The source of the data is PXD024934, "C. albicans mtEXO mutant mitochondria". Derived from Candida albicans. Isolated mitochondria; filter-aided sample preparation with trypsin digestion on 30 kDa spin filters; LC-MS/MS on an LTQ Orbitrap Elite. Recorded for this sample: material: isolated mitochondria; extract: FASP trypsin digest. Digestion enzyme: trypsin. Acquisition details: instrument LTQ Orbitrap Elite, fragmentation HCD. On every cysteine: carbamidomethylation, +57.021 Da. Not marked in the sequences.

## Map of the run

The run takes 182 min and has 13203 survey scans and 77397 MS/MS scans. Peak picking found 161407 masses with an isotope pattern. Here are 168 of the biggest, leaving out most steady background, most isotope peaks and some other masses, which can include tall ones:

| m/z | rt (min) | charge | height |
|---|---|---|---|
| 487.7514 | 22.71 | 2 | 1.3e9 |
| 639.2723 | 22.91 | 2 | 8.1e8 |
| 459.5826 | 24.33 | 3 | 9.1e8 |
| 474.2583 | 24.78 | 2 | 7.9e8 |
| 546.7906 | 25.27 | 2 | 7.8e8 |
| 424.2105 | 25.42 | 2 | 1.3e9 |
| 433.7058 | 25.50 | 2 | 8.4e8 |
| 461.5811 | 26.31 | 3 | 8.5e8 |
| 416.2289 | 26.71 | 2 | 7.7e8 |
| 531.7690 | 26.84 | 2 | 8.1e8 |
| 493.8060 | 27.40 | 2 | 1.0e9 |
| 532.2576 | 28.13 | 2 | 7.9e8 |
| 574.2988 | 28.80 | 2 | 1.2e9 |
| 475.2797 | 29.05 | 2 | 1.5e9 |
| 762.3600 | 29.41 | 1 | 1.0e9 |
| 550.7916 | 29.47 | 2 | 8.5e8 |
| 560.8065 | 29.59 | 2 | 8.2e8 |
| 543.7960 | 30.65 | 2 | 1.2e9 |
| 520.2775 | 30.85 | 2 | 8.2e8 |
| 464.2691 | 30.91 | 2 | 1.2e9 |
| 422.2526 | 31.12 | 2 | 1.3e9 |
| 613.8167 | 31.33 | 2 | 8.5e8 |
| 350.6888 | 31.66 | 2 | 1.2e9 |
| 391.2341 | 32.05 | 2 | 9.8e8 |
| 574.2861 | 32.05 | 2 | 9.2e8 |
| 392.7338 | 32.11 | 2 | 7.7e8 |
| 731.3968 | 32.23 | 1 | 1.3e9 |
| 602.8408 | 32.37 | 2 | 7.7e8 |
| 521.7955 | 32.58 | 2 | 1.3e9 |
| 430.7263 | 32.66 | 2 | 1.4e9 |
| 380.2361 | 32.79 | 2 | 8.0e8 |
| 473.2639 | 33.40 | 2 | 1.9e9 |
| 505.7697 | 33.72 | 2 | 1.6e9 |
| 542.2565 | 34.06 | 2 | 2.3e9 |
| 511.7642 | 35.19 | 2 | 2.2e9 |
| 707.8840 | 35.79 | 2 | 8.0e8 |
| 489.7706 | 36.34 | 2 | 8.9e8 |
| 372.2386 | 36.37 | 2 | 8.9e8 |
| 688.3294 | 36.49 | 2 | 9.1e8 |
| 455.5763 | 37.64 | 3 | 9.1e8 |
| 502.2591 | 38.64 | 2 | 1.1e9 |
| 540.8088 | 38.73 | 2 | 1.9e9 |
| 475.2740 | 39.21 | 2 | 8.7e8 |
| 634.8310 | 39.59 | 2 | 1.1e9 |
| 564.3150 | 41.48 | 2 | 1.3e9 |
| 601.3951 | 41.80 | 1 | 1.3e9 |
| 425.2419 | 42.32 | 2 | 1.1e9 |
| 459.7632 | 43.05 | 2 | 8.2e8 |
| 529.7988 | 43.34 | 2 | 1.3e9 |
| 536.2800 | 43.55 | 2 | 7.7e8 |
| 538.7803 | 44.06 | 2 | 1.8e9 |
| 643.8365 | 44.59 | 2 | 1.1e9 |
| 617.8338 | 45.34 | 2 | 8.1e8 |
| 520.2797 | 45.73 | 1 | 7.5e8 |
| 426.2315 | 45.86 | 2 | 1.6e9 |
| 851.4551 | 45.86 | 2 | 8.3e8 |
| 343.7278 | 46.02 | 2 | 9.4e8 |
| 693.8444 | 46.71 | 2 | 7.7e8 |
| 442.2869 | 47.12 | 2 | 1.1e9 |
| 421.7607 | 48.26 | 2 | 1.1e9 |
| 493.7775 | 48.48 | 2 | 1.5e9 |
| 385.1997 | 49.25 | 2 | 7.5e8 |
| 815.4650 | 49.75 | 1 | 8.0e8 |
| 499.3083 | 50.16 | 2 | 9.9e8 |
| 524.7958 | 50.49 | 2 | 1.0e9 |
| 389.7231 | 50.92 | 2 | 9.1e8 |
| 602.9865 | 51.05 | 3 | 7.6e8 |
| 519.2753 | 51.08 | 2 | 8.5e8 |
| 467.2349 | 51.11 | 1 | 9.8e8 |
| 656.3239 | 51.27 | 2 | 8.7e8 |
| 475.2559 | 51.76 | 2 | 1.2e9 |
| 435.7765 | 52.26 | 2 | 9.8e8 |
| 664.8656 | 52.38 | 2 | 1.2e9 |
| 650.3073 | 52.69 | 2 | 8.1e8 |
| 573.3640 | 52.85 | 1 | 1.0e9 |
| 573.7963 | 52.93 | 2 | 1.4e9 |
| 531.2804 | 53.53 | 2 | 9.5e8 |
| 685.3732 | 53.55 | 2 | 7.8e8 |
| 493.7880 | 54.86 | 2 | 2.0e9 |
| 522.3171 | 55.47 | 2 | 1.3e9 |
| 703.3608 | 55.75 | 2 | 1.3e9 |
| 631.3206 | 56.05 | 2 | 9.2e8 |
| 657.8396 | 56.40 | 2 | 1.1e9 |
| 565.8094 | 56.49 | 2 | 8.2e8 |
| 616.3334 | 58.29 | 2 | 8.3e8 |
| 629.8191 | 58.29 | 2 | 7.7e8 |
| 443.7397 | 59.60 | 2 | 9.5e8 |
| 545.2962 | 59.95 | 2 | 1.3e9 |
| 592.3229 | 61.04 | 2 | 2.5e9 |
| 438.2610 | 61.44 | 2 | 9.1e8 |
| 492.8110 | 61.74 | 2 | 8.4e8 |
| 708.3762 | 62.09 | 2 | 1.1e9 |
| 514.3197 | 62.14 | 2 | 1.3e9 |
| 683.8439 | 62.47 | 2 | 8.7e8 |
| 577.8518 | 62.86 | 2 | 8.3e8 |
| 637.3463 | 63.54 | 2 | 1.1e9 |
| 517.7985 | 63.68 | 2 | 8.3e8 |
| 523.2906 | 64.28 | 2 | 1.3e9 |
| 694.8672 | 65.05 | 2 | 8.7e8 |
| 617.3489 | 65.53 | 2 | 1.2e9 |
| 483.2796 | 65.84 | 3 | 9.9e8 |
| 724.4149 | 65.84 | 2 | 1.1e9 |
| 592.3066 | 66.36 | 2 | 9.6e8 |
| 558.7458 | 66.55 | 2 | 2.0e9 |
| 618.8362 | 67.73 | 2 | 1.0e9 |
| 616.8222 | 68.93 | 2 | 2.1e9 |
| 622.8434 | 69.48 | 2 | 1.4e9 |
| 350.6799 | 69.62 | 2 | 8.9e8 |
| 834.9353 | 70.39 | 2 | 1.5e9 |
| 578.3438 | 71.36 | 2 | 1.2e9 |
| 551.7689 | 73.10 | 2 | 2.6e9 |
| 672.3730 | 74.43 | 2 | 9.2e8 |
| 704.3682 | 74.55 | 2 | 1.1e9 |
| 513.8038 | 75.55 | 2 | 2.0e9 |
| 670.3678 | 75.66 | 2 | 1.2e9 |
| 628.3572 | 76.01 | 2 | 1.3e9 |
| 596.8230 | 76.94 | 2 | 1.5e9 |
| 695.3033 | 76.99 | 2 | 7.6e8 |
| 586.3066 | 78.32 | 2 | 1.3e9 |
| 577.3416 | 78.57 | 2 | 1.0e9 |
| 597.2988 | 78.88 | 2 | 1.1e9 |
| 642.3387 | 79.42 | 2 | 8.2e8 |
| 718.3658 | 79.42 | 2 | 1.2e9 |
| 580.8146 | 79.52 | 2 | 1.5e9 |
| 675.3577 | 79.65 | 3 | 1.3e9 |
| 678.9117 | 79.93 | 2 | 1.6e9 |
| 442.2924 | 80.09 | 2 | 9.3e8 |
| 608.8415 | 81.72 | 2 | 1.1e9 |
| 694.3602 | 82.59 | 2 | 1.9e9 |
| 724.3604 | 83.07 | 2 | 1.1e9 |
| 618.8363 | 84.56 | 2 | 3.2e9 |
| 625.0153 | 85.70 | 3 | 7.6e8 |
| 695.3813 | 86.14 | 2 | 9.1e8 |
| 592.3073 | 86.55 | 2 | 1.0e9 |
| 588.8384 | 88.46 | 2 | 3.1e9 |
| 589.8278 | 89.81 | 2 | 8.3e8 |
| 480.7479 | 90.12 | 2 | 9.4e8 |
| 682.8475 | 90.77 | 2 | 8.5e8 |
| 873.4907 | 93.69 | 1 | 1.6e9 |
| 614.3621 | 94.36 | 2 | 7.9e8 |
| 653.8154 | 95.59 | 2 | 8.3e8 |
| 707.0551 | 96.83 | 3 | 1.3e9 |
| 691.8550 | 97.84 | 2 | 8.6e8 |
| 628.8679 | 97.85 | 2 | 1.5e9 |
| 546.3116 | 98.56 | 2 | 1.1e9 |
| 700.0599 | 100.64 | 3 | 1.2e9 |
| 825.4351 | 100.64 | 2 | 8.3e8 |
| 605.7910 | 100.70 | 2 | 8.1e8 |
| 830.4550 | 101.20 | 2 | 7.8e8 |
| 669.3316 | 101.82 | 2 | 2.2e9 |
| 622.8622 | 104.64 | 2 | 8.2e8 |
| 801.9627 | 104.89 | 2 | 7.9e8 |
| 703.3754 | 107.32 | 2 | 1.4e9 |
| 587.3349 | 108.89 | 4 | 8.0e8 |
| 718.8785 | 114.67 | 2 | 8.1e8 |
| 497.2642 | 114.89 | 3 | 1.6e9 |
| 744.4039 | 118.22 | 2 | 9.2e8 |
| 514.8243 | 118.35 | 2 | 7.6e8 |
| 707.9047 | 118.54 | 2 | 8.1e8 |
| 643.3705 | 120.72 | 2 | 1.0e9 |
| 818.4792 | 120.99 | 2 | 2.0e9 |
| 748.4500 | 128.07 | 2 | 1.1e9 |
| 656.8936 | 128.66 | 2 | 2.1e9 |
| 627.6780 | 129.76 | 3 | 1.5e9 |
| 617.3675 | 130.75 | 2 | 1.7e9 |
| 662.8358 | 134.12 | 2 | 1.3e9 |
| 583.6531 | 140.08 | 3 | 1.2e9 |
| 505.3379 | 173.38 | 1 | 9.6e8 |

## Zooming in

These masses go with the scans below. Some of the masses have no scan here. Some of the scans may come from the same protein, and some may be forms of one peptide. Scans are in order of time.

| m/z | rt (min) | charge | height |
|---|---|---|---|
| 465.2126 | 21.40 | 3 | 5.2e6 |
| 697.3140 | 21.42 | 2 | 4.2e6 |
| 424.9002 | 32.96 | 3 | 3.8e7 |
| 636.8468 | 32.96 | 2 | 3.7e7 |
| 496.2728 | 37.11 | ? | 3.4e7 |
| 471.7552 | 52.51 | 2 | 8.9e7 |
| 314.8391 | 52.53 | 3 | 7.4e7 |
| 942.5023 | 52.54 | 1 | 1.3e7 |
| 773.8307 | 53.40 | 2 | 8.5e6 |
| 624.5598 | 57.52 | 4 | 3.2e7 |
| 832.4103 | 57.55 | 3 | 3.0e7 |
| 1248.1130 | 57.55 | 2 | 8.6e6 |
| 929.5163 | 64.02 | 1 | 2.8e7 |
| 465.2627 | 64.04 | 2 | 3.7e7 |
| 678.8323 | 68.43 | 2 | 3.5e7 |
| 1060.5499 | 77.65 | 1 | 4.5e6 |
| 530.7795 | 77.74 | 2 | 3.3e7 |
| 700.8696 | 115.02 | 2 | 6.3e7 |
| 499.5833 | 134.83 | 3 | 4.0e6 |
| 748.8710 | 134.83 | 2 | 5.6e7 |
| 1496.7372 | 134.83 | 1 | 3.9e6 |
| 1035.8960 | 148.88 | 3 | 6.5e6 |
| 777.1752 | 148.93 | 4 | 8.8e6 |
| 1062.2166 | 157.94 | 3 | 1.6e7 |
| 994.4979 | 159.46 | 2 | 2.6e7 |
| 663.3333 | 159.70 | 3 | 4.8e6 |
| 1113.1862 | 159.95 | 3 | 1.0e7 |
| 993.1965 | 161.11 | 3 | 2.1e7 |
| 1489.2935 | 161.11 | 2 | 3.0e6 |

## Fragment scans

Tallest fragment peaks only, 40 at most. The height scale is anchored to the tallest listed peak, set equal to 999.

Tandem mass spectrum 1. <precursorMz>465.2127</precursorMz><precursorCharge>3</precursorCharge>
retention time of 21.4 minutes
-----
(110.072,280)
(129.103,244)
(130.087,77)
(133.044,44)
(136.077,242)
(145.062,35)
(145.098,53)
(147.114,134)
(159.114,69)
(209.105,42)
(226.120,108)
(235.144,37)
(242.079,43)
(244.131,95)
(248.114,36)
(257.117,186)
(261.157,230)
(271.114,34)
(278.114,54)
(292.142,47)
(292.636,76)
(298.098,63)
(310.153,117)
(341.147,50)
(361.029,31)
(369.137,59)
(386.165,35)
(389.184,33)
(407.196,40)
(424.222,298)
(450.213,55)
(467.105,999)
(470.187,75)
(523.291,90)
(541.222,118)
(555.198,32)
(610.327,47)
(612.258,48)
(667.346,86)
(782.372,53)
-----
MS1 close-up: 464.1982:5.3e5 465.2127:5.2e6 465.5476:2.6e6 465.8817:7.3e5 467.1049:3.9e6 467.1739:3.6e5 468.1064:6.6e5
Peak assignments:
- imm. H, 110.072
- y1-H2O, 129.103
- y1-NH3, 130.087
- imm. C(cam), 133.044
- imm. Y, 136.077
- int GS, 145.062
- a2, 145.098
- y1, 147.114
- int AH, 209.105
- y2-NH3, 244.131
- y2, 261.157
- b5++, 271.114
- int YN, 278.114
- b3-H2O, 292.142
- int HC, 298.098
- b3, 310.153
- int AHC, 369.137
- y3-NH3, 407.196
- y3, 424.222
- b4, 470.187
- y4, 523.291
- b5, 541.222
- y5, 610.327
- b6, 612.258
- y6, 667.346
- y7, 782.372
Leading candidate: TAHCAADGSVYNK - very high, 99%
Protein: Hexokinase-2 (HXK2, P83776)

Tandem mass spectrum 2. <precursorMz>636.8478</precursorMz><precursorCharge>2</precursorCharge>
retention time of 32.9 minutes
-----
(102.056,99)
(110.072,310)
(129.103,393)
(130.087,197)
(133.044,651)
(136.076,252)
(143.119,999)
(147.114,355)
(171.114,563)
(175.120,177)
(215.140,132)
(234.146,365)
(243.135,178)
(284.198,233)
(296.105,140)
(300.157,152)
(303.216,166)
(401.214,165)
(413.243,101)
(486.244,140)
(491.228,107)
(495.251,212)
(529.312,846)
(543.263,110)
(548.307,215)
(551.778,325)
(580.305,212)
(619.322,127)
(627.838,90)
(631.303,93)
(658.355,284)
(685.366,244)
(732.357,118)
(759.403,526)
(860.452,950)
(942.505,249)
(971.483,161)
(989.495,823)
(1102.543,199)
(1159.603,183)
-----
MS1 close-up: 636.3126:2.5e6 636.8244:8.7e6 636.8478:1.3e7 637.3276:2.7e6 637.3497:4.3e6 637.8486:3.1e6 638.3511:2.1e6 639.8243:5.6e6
Peak assignments:
- imm. E, 102.056
- y1-H2O, 129.103
- y1-NH3, 130.087
- a2, 143.119
- y1, 147.114
- b2, 171.114
- int IE-CO, 215.140
- int IE, 243.135
- b3, 284.198
- int GIE, 300.157
- y2, 303.216
- b4, 413.243
- y8-H2O++, 486.244
- y8++, 495.251
- y4, 529.312
- y10++, 580.305
- parent-H2O++, 627.838
- y5, 658.355
- y6, 759.403
- y7, 860.452
- y8-H2O, 971.483
- y8, 989.495
- y10, 1159.603
Leading candidate: LGIETTEPERK - very high, 99%
Protein: Hexokinase-2 (HXK2, P83776)
Probable co-eluting peptide: GLCGSIHSQVSK [z=2] - y2 234.146, y5 548.307, y6 685.366, y9 942.505, y10 1102.543

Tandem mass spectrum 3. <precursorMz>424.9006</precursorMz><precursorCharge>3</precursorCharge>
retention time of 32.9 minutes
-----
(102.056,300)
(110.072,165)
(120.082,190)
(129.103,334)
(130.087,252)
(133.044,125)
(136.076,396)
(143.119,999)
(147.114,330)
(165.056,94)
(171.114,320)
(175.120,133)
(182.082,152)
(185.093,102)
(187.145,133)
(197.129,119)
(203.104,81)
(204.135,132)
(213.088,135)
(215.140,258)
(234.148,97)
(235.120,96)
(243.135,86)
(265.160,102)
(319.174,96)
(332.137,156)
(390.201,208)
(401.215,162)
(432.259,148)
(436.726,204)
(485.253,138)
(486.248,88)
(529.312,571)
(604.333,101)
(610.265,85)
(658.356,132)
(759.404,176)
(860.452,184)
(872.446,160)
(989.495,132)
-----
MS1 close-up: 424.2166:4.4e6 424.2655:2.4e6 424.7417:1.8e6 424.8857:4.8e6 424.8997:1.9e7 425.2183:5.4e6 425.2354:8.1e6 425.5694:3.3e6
The same neutral mass as scan 2, at another charge and at about the same time. Shared peaks include that scan's b2, y1, y4, y5, y6, y7 and y8.
Peak assignments:
- imm. E, 102.056
- y1-H2O, 129.103
- y1-NH3, 130.087
- a2, 143.119
- y1, 147.114
- b2, 171.114
- int TT-H2O, 185.093
- int TT, 203.104
- int IE-CO, 215.140
- int IE, 243.135
- y4++, 265.160
- y3, 432.259
- y8-H2O++, 486.248
- y4, 529.312
- y5, 658.356
- y6, 759.404
- y7, 860.452
- y8, 989.495
Leading candidate: LGIETTEPERK - very high, 99%
Protein: Hexokinase-2 (HXK2, P83776)

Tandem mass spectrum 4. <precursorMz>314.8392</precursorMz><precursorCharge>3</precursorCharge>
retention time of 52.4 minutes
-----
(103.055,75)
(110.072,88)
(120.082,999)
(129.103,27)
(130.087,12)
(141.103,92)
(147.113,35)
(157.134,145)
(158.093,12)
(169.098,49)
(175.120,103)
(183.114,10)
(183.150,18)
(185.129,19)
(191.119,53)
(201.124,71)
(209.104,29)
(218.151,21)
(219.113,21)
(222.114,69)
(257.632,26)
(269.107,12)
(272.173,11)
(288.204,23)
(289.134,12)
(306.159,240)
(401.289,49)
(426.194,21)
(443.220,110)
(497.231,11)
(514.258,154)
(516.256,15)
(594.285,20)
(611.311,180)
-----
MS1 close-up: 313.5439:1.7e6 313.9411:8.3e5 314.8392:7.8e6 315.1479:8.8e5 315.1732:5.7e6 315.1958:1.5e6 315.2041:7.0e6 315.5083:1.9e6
Peak assignments:
- imm. H, 110.072
- imm. F, 120.082
- int PA-CO, 141.103
- int AL-CO, 157.134
- y1-NH3, 158.093
- int PA, 169.098
- y1, 175.120
- int AL, 185.129
- a2, 191.119
- int AH, 209.104
- b2, 219.113
- y3++, 222.114
- y4++, 257.632
- int HM, 269.107
- y2-NH3, 289.134
- y2, 306.159
- y3-NH3, 426.194
- y3, 443.220
- y4-NH3, 497.231
- y4, 514.258
- y5-NH3, 594.285
- y5, 611.311
Leading candidate: FALPAHMR - very high, 99%
Protein: Hexokinase-2 (HXK2, P83776)

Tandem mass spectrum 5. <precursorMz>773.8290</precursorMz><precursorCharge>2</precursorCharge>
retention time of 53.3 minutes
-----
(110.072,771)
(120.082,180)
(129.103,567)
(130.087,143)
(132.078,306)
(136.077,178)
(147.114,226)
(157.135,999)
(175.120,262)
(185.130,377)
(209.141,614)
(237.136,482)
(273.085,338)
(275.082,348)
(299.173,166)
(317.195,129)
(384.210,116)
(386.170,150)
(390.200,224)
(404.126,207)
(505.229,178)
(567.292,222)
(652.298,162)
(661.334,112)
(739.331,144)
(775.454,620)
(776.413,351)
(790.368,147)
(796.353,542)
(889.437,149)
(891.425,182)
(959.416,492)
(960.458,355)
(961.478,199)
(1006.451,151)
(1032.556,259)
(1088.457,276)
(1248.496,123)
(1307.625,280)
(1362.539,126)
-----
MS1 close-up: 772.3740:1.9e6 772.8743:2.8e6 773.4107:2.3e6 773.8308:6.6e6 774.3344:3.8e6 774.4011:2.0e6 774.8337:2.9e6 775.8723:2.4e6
Peak assignments:
- imm. F, 120.082
- y1-H2O, 129.103
- y1-NH3, 130.087
- imm. Y, 136.077
- y1, 147.114
- a2, 157.135
- b2, 185.130
- b3, 299.173
- y3, 390.200
- int NCE, 404.126
- y4, 505.229
- y5, 652.298
- y6, 739.331
- y7, 796.353
- y8, 959.416
- y9, 1088.457
- y10, 1248.496
- y11, 1362.539
Leading candidate: AINCEYGSFDNEK - very high, 99%
Protein: Hexokinase-2 (HXK2, P83776)

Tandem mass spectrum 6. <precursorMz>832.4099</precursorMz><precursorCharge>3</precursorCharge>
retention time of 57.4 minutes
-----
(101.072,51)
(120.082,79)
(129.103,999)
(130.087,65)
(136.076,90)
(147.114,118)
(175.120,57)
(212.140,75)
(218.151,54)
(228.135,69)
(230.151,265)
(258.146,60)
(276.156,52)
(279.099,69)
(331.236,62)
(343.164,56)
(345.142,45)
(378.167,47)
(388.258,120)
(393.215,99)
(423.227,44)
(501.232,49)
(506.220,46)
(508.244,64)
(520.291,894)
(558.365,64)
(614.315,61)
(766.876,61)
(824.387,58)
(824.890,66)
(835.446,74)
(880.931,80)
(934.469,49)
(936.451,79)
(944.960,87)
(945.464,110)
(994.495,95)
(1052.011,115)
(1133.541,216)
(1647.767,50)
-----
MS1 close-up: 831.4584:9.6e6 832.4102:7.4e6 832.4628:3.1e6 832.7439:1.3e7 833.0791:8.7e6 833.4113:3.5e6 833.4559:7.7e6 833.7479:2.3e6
Peak assignments:
- imm. Q, 101.072
- imm. F, 120.082
- y1-H2O, 129.103
- y1-NH3, 130.087
- imm. Y, 136.076
- y1, 147.114
- b2-H2O, 212.140
- int VQ, 228.135
- b2, 230.151
- y2-H2O, 258.146
- y2, 276.156
- int YD, 279.099
- int DVQ, 343.164
- int YDV, 378.167
- b3, 393.215
- y3, 423.227
- b4, 508.244
- y13++, 766.876
- y14++, 824.387
- y14++ isotope, 824.890
- y15++, 880.931
- y8, 934.469
- y16-NH3++, 936.451
- y16++, 944.960
- b8-H2O, 945.464
- y17++, 994.495
- y18++, 1052.011
- y19++, 1133.541
- y14, 1647.767
Leading candidate: TKYDVQIDEESPRPGQQTFEK - very high, 99%
Protein: Hexokinase-2 (HXK2, P83776)

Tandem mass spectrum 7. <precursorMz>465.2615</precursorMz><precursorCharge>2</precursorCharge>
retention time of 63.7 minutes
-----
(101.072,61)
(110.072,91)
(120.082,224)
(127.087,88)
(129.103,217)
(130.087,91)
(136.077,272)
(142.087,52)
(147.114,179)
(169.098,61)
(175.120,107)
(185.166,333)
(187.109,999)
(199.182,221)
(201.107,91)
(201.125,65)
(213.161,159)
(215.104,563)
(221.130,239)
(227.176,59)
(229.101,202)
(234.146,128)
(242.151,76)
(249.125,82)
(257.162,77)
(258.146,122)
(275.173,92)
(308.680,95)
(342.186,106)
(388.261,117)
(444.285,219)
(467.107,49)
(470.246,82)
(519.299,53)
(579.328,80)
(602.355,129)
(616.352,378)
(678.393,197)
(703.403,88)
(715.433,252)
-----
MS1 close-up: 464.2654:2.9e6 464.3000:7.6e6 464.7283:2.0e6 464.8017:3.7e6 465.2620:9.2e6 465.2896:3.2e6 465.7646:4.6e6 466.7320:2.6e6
Peak assignments:
- imm. Q, 101.072
- y1-H2O, 129.103
- y1-NH3, 130.087
- y1, 147.114
- a2, 187.109
- b2, 215.104
- y2-H2O, 257.162
- y2-NH3, 258.146
- y2, 275.173
- y5++, 308.680
- int PML, 342.186
- y3, 388.261
- int PMLQ, 470.246
- y4, 519.299
- y5, 616.352
Leading candidate: DVVPMLQK - very high, 99%
Protein: Hexokinase-2 (HXK2, P83776)

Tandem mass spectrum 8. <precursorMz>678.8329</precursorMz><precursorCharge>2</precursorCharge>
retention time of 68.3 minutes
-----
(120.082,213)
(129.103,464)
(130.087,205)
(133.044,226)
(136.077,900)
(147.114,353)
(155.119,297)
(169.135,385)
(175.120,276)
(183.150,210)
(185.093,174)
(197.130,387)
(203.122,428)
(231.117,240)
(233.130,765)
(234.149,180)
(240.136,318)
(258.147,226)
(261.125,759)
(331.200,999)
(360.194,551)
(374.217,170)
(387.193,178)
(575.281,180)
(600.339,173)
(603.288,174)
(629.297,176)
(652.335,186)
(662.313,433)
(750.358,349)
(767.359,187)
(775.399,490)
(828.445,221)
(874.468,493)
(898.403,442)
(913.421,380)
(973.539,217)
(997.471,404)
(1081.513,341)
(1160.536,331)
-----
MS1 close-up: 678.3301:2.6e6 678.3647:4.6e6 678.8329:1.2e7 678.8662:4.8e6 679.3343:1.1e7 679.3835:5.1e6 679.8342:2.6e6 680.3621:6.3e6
Peak assignments:
- y1-H2O, 129.103
- y1-NH3, 130.087
- imm. Y, 136.077
- y1, 147.114
- a2, 169.135
- int PS, 185.093
- b2, 197.130
- int VM-CO, 203.122
- int VM, 231.117
- int PY-CO, 233.130
- y2, 234.149
- int PY, 261.125
- y3, 331.200
- b3, 360.194
- y11++, 629.297
- y6, 652.335
- y7, 767.359
- y8, 898.403
- y9, 997.471
- y10, 1160.536
Leading candidate: VPYVMDASYPSK - very high, 99%
Protein: Hexokinase-2 (HXK2, P83776)

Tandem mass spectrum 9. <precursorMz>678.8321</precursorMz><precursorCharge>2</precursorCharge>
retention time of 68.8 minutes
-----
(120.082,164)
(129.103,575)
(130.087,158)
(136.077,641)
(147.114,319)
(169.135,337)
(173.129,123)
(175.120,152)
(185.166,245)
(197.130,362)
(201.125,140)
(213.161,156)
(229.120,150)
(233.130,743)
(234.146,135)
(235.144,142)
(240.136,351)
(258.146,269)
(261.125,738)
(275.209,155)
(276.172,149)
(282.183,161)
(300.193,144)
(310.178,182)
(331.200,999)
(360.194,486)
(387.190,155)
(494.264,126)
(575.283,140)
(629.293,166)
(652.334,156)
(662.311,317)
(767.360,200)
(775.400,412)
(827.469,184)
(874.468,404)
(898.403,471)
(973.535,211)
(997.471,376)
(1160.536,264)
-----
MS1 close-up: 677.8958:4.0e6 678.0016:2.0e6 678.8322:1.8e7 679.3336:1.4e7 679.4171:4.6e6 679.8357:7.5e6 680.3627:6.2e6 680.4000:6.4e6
The same precursor as scan 8. The peaks in common include scan 8's y2, y3, y6, y7, y8, y9, y10 and y11++.
Peak assignments:
- y1-H2O, 129.103
- y1-NH3, 130.087
- imm. Y, 136.077
- y1, 147.114
- a2, 169.135
- b2, 197.130
- int PY-CO, 233.130
- y2, 234.146
- int PY, 261.125
- y3, 331.200
- b3, 360.194
- y4, 494.264
- y11++, 629.293
- y6, 652.334
- y7, 767.360
- y8, 898.403
- y9, 997.471
- y10, 1160.536
Leading candidate: VPYVMDASYPSK - very high, 99%
Protein: Hexokinase-2 (HXK2, P83776)

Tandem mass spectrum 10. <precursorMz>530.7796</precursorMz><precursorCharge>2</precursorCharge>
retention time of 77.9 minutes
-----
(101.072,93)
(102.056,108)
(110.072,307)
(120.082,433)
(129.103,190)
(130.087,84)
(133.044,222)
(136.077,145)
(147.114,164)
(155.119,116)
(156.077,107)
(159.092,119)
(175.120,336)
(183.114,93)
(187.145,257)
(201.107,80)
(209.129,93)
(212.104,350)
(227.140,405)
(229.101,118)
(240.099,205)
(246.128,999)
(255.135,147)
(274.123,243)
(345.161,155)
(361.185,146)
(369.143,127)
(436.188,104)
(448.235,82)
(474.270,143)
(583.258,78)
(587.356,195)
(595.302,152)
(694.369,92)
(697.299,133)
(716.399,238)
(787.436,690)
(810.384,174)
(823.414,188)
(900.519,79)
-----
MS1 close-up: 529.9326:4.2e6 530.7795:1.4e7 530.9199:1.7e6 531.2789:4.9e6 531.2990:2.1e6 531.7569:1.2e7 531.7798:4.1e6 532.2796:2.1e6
Peak assignments:
- imm. E, 102.056
- a1, 133.044
- y1, 175.120
- a2, 246.128
- b2, 274.123
- b3, 345.161
- y3, 361.185
- y4, 474.270
- y5, 587.356
- y6, 716.399
- y7, 787.436
- y8, 900.519
Leading candidate: CLAELIGER - very high, 99%
Protein: Hexokinase-2 (HXK2, P83776)

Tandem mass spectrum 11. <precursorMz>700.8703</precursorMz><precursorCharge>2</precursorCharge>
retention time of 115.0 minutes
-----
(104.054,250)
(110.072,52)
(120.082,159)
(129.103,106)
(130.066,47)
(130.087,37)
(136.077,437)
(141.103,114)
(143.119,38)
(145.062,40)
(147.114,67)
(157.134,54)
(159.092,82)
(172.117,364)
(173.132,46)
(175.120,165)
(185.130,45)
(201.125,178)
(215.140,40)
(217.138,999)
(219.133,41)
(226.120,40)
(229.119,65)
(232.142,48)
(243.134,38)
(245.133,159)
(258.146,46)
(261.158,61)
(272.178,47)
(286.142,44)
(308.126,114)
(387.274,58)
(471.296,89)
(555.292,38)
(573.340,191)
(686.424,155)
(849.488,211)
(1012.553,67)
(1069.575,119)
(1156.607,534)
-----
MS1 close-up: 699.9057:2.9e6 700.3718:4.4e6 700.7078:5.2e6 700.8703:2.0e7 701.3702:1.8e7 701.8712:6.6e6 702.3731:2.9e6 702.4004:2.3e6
Peak assignments:
- imm. M, 104.054
- imm. Y, 136.077
- int SG, 145.062
- y1, 175.120
- int IS, 201.125
- a2, 217.138
- int EV, 229.119
- b2, 245.133
- int ISG, 258.146
- int GEV, 286.142
- int SGY, 308.126
- y3, 387.274
- y5, 573.340
- y6, 686.424
- y7, 849.488
- y8, 1012.553
- y9, 1069.575
- y10, 1156.607
Leading candidate: MISGYYLGEVLR - very high, 99%
Protein: Hexokinase-2 (HXK2, P83776)

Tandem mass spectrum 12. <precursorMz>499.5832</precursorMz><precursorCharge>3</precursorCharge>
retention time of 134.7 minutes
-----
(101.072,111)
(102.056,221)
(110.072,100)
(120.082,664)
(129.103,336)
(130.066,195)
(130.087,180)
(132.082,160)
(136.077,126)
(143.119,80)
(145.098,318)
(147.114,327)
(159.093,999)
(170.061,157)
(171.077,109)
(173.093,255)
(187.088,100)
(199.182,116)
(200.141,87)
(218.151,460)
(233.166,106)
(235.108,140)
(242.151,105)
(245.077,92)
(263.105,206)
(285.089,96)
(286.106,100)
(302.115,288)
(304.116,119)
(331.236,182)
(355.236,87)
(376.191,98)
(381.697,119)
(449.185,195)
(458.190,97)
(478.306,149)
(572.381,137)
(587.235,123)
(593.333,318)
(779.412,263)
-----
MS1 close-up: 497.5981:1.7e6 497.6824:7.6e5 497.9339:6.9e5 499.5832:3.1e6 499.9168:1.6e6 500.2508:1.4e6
Peak assignments:
- imm. E, 102.056
- imm. F, 120.082
- y1-H2O, 129.103
- y1-NH3, 130.087
- a2, 145.098
- y1, 147.114
- imm. W, 159.093
- b2, 173.093
- y2-H2O, 200.141
- y2, 218.151
- int DF-CO, 235.108
- int DE, 245.077
- int DF, 263.105
- int TSD-H2O, 286.106
- int WD, 302.115
- int TSD, 304.116
- y3, 331.236
- int DFI, 376.191
- y6-NH3++, 381.697
- int WDF, 449.185
- b5-H2O, 458.190
- y4, 478.306
- b6-H2O, 587.235
- y5, 593.333
- y6, 779.412
Leading candidate: TATSDELWDFIAK - very high, 99%
Protein: Hexokinase-2 (HXK2, P83776)

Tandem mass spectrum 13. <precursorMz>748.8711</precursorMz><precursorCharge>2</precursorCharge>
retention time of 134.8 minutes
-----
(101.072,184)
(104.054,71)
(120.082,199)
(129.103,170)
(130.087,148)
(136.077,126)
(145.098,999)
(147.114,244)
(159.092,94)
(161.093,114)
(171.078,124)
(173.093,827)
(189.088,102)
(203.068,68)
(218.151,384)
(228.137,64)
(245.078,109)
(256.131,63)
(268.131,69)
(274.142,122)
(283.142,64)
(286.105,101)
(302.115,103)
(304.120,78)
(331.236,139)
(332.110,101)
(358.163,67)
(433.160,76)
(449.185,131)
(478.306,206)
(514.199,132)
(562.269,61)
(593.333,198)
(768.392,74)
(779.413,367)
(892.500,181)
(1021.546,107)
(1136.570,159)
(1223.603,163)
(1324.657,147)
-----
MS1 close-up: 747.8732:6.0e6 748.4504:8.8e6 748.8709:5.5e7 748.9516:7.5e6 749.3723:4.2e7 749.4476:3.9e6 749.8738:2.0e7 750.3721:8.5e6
Same neutral mass as scan 12, at another charge and at about the same time. Recurring here: that scan's b2, y1, y2, y3, y4, y5 and y6.
Peak assignments:
- imm. F, 120.082
- y1-H2O, 129.103
- y1-NH3, 130.087
- a2, 145.098
- y1, 147.114
- imm. W, 159.092
- int TS-CO, 161.093
- int TS-H2O, 171.078
- b2, 173.093
- int TS, 189.088
- int SD, 203.068
- y2, 218.151
- int DE, 245.078
- b3-H2O, 256.131
- b3, 274.142
- int WD, 302.115
- y3, 331.236
- int SDE, 332.110
- int DEL, 358.163
- int TSDE, 433.160
- int WDF, 449.185
- y4, 478.306
- int LWDF, 562.269
- y5, 593.333
- y6, 779.413
- y7, 892.500
- y8, 1021.546
- y9, 1136.570
- y10, 1223.603
- y11, 1324.657
Leading candidate: TATSDELWDFIAK - very high, 99%
Protein: Hexokinase-2 (HXK2, P83776)

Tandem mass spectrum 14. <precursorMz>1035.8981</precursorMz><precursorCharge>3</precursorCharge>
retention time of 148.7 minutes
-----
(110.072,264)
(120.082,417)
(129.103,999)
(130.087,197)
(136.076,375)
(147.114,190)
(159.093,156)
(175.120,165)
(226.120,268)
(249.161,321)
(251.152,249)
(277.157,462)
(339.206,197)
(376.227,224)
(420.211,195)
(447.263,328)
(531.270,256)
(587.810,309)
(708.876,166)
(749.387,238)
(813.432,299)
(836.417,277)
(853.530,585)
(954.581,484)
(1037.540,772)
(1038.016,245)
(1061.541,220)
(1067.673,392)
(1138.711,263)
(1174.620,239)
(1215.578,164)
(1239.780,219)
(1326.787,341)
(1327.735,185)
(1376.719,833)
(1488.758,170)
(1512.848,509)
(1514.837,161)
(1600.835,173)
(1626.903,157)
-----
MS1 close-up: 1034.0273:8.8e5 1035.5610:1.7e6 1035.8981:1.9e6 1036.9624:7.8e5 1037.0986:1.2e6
Peak assignments:
- imm. F, 120.082
- y1-H2O, 129.103
- y1-NH3, 130.087
- y1, 147.114
- int PQL, 339.206
- y4, 420.211
- b10++, 531.270
- b11++, 587.810
- b13++, 708.876
- b7, 749.387
- b8, 836.417
- b10, 1061.541
- b11, 1174.620
- y12, 1376.719
Leading candidate: KGTFTDVSPQLLEALKPIQEQFTISADK as its M+1 isotope - high, 90%
Protein: Hexokinase-2 (HXK2, P83776)

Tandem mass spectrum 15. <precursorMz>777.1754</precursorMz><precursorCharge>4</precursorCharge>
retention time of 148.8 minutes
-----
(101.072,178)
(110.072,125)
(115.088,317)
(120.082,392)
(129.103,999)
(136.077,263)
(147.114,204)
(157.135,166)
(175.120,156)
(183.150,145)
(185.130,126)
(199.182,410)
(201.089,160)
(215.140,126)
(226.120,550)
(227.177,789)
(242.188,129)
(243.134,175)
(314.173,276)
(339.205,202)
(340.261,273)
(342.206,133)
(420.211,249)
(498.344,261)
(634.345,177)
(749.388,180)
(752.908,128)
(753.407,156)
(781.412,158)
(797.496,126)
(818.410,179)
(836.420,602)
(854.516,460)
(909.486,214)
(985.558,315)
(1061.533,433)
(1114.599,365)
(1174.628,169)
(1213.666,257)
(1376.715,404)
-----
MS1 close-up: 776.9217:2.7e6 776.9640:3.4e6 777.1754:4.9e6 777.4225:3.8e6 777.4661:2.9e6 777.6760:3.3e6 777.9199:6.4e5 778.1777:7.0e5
Peak assignments:
- imm. Q, 101.072
- imm. F, 120.082
- y1-H2O, 129.103
- y1, 147.114
- int LEA, 314.173
- int PQL, 339.205
- y4, 420.211
- y6, 634.345
- b7, 749.388
- y13++, 752.908
- y13++ isotope, 753.407
- y7, 781.412
- b8-H2O, 818.410
- b8, 836.420
- y16++, 909.486
- b10, 1061.533
- b11, 1174.628
- y12, 1376.715
Leading candidate: KGTFTDVSPQLLEALKPIQEQFTISADK as its M+1 isotope - high, 90%
Protein: Hexokinase-2 (HXK2, P83776)

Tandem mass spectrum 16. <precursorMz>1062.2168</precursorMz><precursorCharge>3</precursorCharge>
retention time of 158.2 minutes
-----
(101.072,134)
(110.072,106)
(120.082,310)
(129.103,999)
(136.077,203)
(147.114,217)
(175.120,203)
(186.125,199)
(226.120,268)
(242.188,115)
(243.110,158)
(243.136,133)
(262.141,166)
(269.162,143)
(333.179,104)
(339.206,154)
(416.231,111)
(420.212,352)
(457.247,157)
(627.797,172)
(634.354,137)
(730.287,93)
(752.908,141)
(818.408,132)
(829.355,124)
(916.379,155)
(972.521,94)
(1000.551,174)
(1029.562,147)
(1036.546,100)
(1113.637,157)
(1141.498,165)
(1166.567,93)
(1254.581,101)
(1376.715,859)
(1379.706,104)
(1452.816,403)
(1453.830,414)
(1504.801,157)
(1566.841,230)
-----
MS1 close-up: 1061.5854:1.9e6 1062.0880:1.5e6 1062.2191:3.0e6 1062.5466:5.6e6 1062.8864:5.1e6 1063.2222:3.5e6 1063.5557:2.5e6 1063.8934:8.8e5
Peak assignments:
- imm. Q, 101.072
- imm. F, 120.082
- y1-H2O, 129.103
- y1, 147.114
- b2, 186.125
- int PQ, 226.120
- int LK, 242.188
- int LE, 243.136
- y2, 262.141
- b3-H3PO4, 269.162
- y3, 333.179
- int PQL, 339.206
- b4-H3PO4, 416.231
- y4, 420.212
- b11++, 627.797
- b6, 730.287
- y13++, 752.908
- b8-H3PO4, 818.408
- b7, 829.355
- b8, 916.379
- parent-H3PO4+++, 1029.562
- b10, 1141.498
- y10, 1166.567
- b11, 1254.581
- y12, 1376.715
- y13, 1504.801
Leading candidate: KGT(ph)FTDVSPQLLEALKPIQEQFTISADK - low, 60% or KGTFT(ph)DVSPQLLEALKPIQEQFTISADK - very low, 35%
Too few site-determining ions to place the modification firmly.
Protein: Hexokinase-2 (HXK2, P83776)

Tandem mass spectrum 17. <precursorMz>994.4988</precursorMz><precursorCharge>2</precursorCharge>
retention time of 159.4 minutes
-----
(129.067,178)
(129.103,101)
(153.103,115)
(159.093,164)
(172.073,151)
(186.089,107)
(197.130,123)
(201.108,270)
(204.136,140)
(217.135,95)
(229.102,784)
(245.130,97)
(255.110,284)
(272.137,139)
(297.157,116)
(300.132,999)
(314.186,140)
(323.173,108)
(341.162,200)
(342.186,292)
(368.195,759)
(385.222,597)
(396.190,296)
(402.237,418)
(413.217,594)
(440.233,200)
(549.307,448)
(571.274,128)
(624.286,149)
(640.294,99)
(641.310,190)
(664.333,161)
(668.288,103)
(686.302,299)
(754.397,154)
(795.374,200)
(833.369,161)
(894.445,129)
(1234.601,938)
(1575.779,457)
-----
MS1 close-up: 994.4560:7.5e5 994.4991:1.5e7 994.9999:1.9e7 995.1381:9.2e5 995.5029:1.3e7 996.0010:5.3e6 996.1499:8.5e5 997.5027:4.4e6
Peak assignments:
- b2, 129.067
- y1-H2O, 129.103
- imm. W, 159.093
- int GN, 172.073
- b3, 186.089
- int PM-CO, 201.108
- y2, 204.136
- int FP-CO, 217.135
- int PM, 229.102
- int FP, 245.130
- a4, 272.137
- b4, 300.132
- int PGW, 341.162
- int IPM, 342.186
- a5, 385.222
- b5-NH3, 396.190
- y4, 402.237
- b5, 413.217
- int PGWV, 440.233
- y5, 549.307
- int PGWVM, 571.274
- b7-NH3, 624.286
- b7, 641.310
- y6, 664.333
- int PGWVMD, 686.302
- b8, 754.397
- y7, 795.374
- y8, 894.445
- y11, 1234.601
- y14, 1575.779
Leading candidate: AGGNIPMIPGWVMDFPTGK - very high, 99%
Protein: Hexokinase-2 (HXK2, P83776)

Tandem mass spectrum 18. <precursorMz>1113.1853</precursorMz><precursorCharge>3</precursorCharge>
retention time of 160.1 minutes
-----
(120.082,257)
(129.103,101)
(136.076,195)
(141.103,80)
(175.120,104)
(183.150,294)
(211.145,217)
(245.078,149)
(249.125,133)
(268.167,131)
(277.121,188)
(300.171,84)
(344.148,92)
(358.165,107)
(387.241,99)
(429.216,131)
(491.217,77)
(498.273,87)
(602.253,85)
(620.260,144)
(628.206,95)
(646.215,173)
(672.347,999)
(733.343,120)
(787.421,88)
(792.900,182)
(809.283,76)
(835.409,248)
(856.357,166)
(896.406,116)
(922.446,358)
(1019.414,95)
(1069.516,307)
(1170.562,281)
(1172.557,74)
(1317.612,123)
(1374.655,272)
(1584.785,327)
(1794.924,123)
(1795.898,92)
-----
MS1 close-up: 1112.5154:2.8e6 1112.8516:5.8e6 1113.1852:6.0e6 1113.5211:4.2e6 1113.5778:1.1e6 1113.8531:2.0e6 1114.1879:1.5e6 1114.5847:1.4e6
Peak assignments:
- imm. F, 120.082
- imm. Y, 136.076
- y1, 175.120
- int PL-CO, 183.150
- int PL, 211.145
- int DE, 245.078
- a2, 249.125
- int PLG, 268.167
- b2, 277.121
- int VDE, 344.148
- int DEI, 358.165
- b4, 491.217
- b5-H2O, 602.253
- b5, 620.260
- int PDGCSE, 646.215
- y6, 672.347
- b6, 733.343
- y14++, 792.900
- y7, 835.409
- b7, 896.406
- y8, 922.446
- y9, 1069.516
- y10, 1170.562
- y12, 1374.655
- y14, 1584.785
- y16, 1794.924
Leading candidate: EFVDEIYPDGCSEPLPLGFTFSYPASQNR as its M+2 isotope - very high, 99%
Protein: Hexokinase-2 (HXK2, P83776)

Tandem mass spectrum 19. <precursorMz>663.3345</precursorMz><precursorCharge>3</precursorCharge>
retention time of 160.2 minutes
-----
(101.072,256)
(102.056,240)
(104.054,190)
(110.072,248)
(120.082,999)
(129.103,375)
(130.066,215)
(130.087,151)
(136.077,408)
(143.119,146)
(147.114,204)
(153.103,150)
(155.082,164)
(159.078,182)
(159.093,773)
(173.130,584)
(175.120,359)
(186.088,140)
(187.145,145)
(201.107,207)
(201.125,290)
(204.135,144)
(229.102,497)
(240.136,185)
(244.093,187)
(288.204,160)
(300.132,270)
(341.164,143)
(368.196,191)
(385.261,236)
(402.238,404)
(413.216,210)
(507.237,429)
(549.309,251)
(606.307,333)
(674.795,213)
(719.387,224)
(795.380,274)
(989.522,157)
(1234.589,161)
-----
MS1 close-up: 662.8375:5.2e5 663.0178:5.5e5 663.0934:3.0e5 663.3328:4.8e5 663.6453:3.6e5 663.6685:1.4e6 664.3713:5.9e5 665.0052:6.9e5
The same neutral mass as scan 17, at another charge. Recurring here: that scan's b3, b4, b5, y2, y4, y5 and y7.
Peak assignments:
- a2, 101.072
- imm. M, 104.054
- imm. F, 120.082
- y1-H2O, 129.103
- y1-NH3, 130.087
- y1, 147.114
- imm. W, 159.093
- b3, 186.088
- y2, 204.135
- b4, 300.132
- int PGW, 341.164
- y4, 402.238
- b5, 413.216
- y5, 549.309
- y7, 795.380
Leading candidate: AGGNIPMIPGWVMDFPTGK - very high, 99%
Protein: Hexokinase-2 (HXK2, P83776)

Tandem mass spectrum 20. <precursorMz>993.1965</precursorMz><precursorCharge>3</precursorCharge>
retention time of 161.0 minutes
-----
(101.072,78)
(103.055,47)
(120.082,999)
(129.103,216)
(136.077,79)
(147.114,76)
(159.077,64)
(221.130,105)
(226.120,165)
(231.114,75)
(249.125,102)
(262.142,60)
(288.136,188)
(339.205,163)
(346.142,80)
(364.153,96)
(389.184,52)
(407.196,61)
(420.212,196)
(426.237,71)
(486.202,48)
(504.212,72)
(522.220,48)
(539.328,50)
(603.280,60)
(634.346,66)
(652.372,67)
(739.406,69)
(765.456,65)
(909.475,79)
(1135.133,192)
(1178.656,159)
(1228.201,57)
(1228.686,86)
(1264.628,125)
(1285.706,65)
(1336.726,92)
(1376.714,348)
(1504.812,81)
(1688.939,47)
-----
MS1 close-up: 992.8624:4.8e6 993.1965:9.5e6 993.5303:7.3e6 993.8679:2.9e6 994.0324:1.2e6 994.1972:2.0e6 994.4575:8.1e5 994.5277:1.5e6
Peak assignments:
- imm. Q, 101.072
- imm. F, 120.082
- y1-H2O, 129.103
- y1, 147.114
- b2, 159.077
- int TF-CO, 221.130
- int PQ, 226.120
- int TF-H2O, 231.114
- int TF, 249.125
- y2, 262.142
- b3-H2O, 288.136
- int PQL, 339.205
- int FTD-H2O, 346.142
- int FTD, 364.153
- b4-H2O, 389.184
- b4, 407.196
- y4, 420.212
- int SPQL, 426.237
- b5-H2O, 504.212
- b5, 522.220
- b6-H2O, 603.280
- y6, 634.346
- int PQLLEA, 652.372
- y8, 909.475
- y20++, 1135.133
- y21++, 1178.656
- y23++, 1285.706
- y12, 1376.714
- y13, 1504.812
- y15, 1688.939
Leading candidate: GTFTDVSPQLLEALKPIQEQFTISADK as its M+1 isotope - very high, 99%
Protein: Hexokinase-2 (HXK2, P83776)

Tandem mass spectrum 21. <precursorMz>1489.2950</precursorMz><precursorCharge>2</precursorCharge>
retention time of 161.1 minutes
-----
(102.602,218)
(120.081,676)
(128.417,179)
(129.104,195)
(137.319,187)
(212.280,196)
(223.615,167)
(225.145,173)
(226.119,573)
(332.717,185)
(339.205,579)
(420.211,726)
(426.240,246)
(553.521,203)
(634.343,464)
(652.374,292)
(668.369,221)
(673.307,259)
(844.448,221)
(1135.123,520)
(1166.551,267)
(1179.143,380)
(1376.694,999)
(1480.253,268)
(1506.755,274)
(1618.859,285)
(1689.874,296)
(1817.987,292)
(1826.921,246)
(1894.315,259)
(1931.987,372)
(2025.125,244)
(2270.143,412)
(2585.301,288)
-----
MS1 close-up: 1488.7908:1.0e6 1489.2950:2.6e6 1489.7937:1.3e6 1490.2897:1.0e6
Peak assignments:
- imm. F, 120.081
- y1-H2O, 129.104
- int PQL, 339.205
- y4, 420.211
- y6, 634.343
- y20++, 1135.123
- y10, 1166.551
- y12, 1376.694
- parent-NH3++, 1480.253
- y16, 1817.987
Leading candidate: GTFTDVSPQLLEALKPIQEQFTISADK as its M+1 isotope - low, 60%
Protein: Hexokinase-2 (HXK2, P83776), if the peptide is right

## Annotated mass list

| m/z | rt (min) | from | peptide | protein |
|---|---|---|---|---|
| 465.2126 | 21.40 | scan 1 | TAHCAADGSVYNK | HXK2 |
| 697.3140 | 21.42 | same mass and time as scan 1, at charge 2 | TAHCAADGSVYNK | HXK2 |
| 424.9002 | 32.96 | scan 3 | LGIETTEPERK | HXK2 |
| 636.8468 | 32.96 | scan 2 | LGIETTEPERK | HXK2 |
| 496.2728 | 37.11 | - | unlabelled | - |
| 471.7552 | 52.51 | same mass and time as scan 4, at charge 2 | FALPAHMR | HXK2 |
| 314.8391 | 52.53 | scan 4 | FALPAHMR | HXK2 |
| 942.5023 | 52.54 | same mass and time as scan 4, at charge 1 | FALPAHMR | HXK2 |
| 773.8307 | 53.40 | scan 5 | AINCEYGSFDNEK | HXK2 |
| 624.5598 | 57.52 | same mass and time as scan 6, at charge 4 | TKYDVQIDEESPRPGQQTFEK | HXK2 |
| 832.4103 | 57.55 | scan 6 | TKYDVQIDEESPRPGQQTFEK | HXK2 |
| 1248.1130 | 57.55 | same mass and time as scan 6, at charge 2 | TKYDVQIDEESPRPGQQTFEK | HXK2 |
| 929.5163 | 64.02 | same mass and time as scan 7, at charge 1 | DVVPMLQK | HXK2 |
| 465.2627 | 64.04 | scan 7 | DVVPMLQK | HXK2 |
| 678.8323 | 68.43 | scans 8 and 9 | VPYVMDASYPSK | HXK2 |
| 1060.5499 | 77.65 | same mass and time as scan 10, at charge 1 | CLAELIGER | HXK2 |
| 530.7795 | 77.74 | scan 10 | CLAELIGER | HXK2 |
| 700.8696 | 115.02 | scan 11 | MISGYYLGEVLR | HXK2 |
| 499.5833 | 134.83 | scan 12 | TATSDELWDFIAK | HXK2 |
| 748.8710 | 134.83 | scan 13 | TATSDELWDFIAK | HXK2 |
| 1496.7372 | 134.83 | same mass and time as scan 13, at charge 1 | TATSDELWDFIAK | HXK2 |
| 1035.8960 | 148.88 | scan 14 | KGTFTDVSPQLLEALKPIQEQFTISADK as its M+1 isotope | HXK2 |
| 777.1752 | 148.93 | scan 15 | KGTFTDVSPQLLEALKPIQEQFTISADK as its M+1 isotope | HXK2 |
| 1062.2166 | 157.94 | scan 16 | KGT(ph)FTDVSPQLLEALKPIQEQFTISADK (site uncertain) | HXK2 |
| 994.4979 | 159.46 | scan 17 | AGGNIPMIPGWVMDFPTGK | HXK2 |
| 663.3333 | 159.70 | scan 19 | AGGNIPMIPGWVMDFPTGK | HXK2 |
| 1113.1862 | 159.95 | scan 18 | EFVDEIYPDGCSEPLPLGFTFSYPASQNR as its M+2 isotope | HXK2 |
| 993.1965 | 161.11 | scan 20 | GTFTDVSPQLLEALKPIQEQFTISADK as its M+1 isotope | HXK2 |
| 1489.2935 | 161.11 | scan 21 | GTFTDVSPQLLEALKPIQEQFTISADK as its M+1 isotope (uncertain) | HXK2, if the peptide is right |

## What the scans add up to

- Scans 1, 2, 3, 4, 5, 6, 7, 8, 9, 10, 11, 12, 13, 14, 15, 16, 17, 18, 19 and 20: 14 peptides of Hexokinase-2 (HXK2, P83776). These scans cover residues 13-40, 59-77, 112-132, 136-164, 186-193, 264-276, 282-314, 338-349, 369-379, 383-391 and 411-423 of its 484 residues. Scan 21 may belong here too.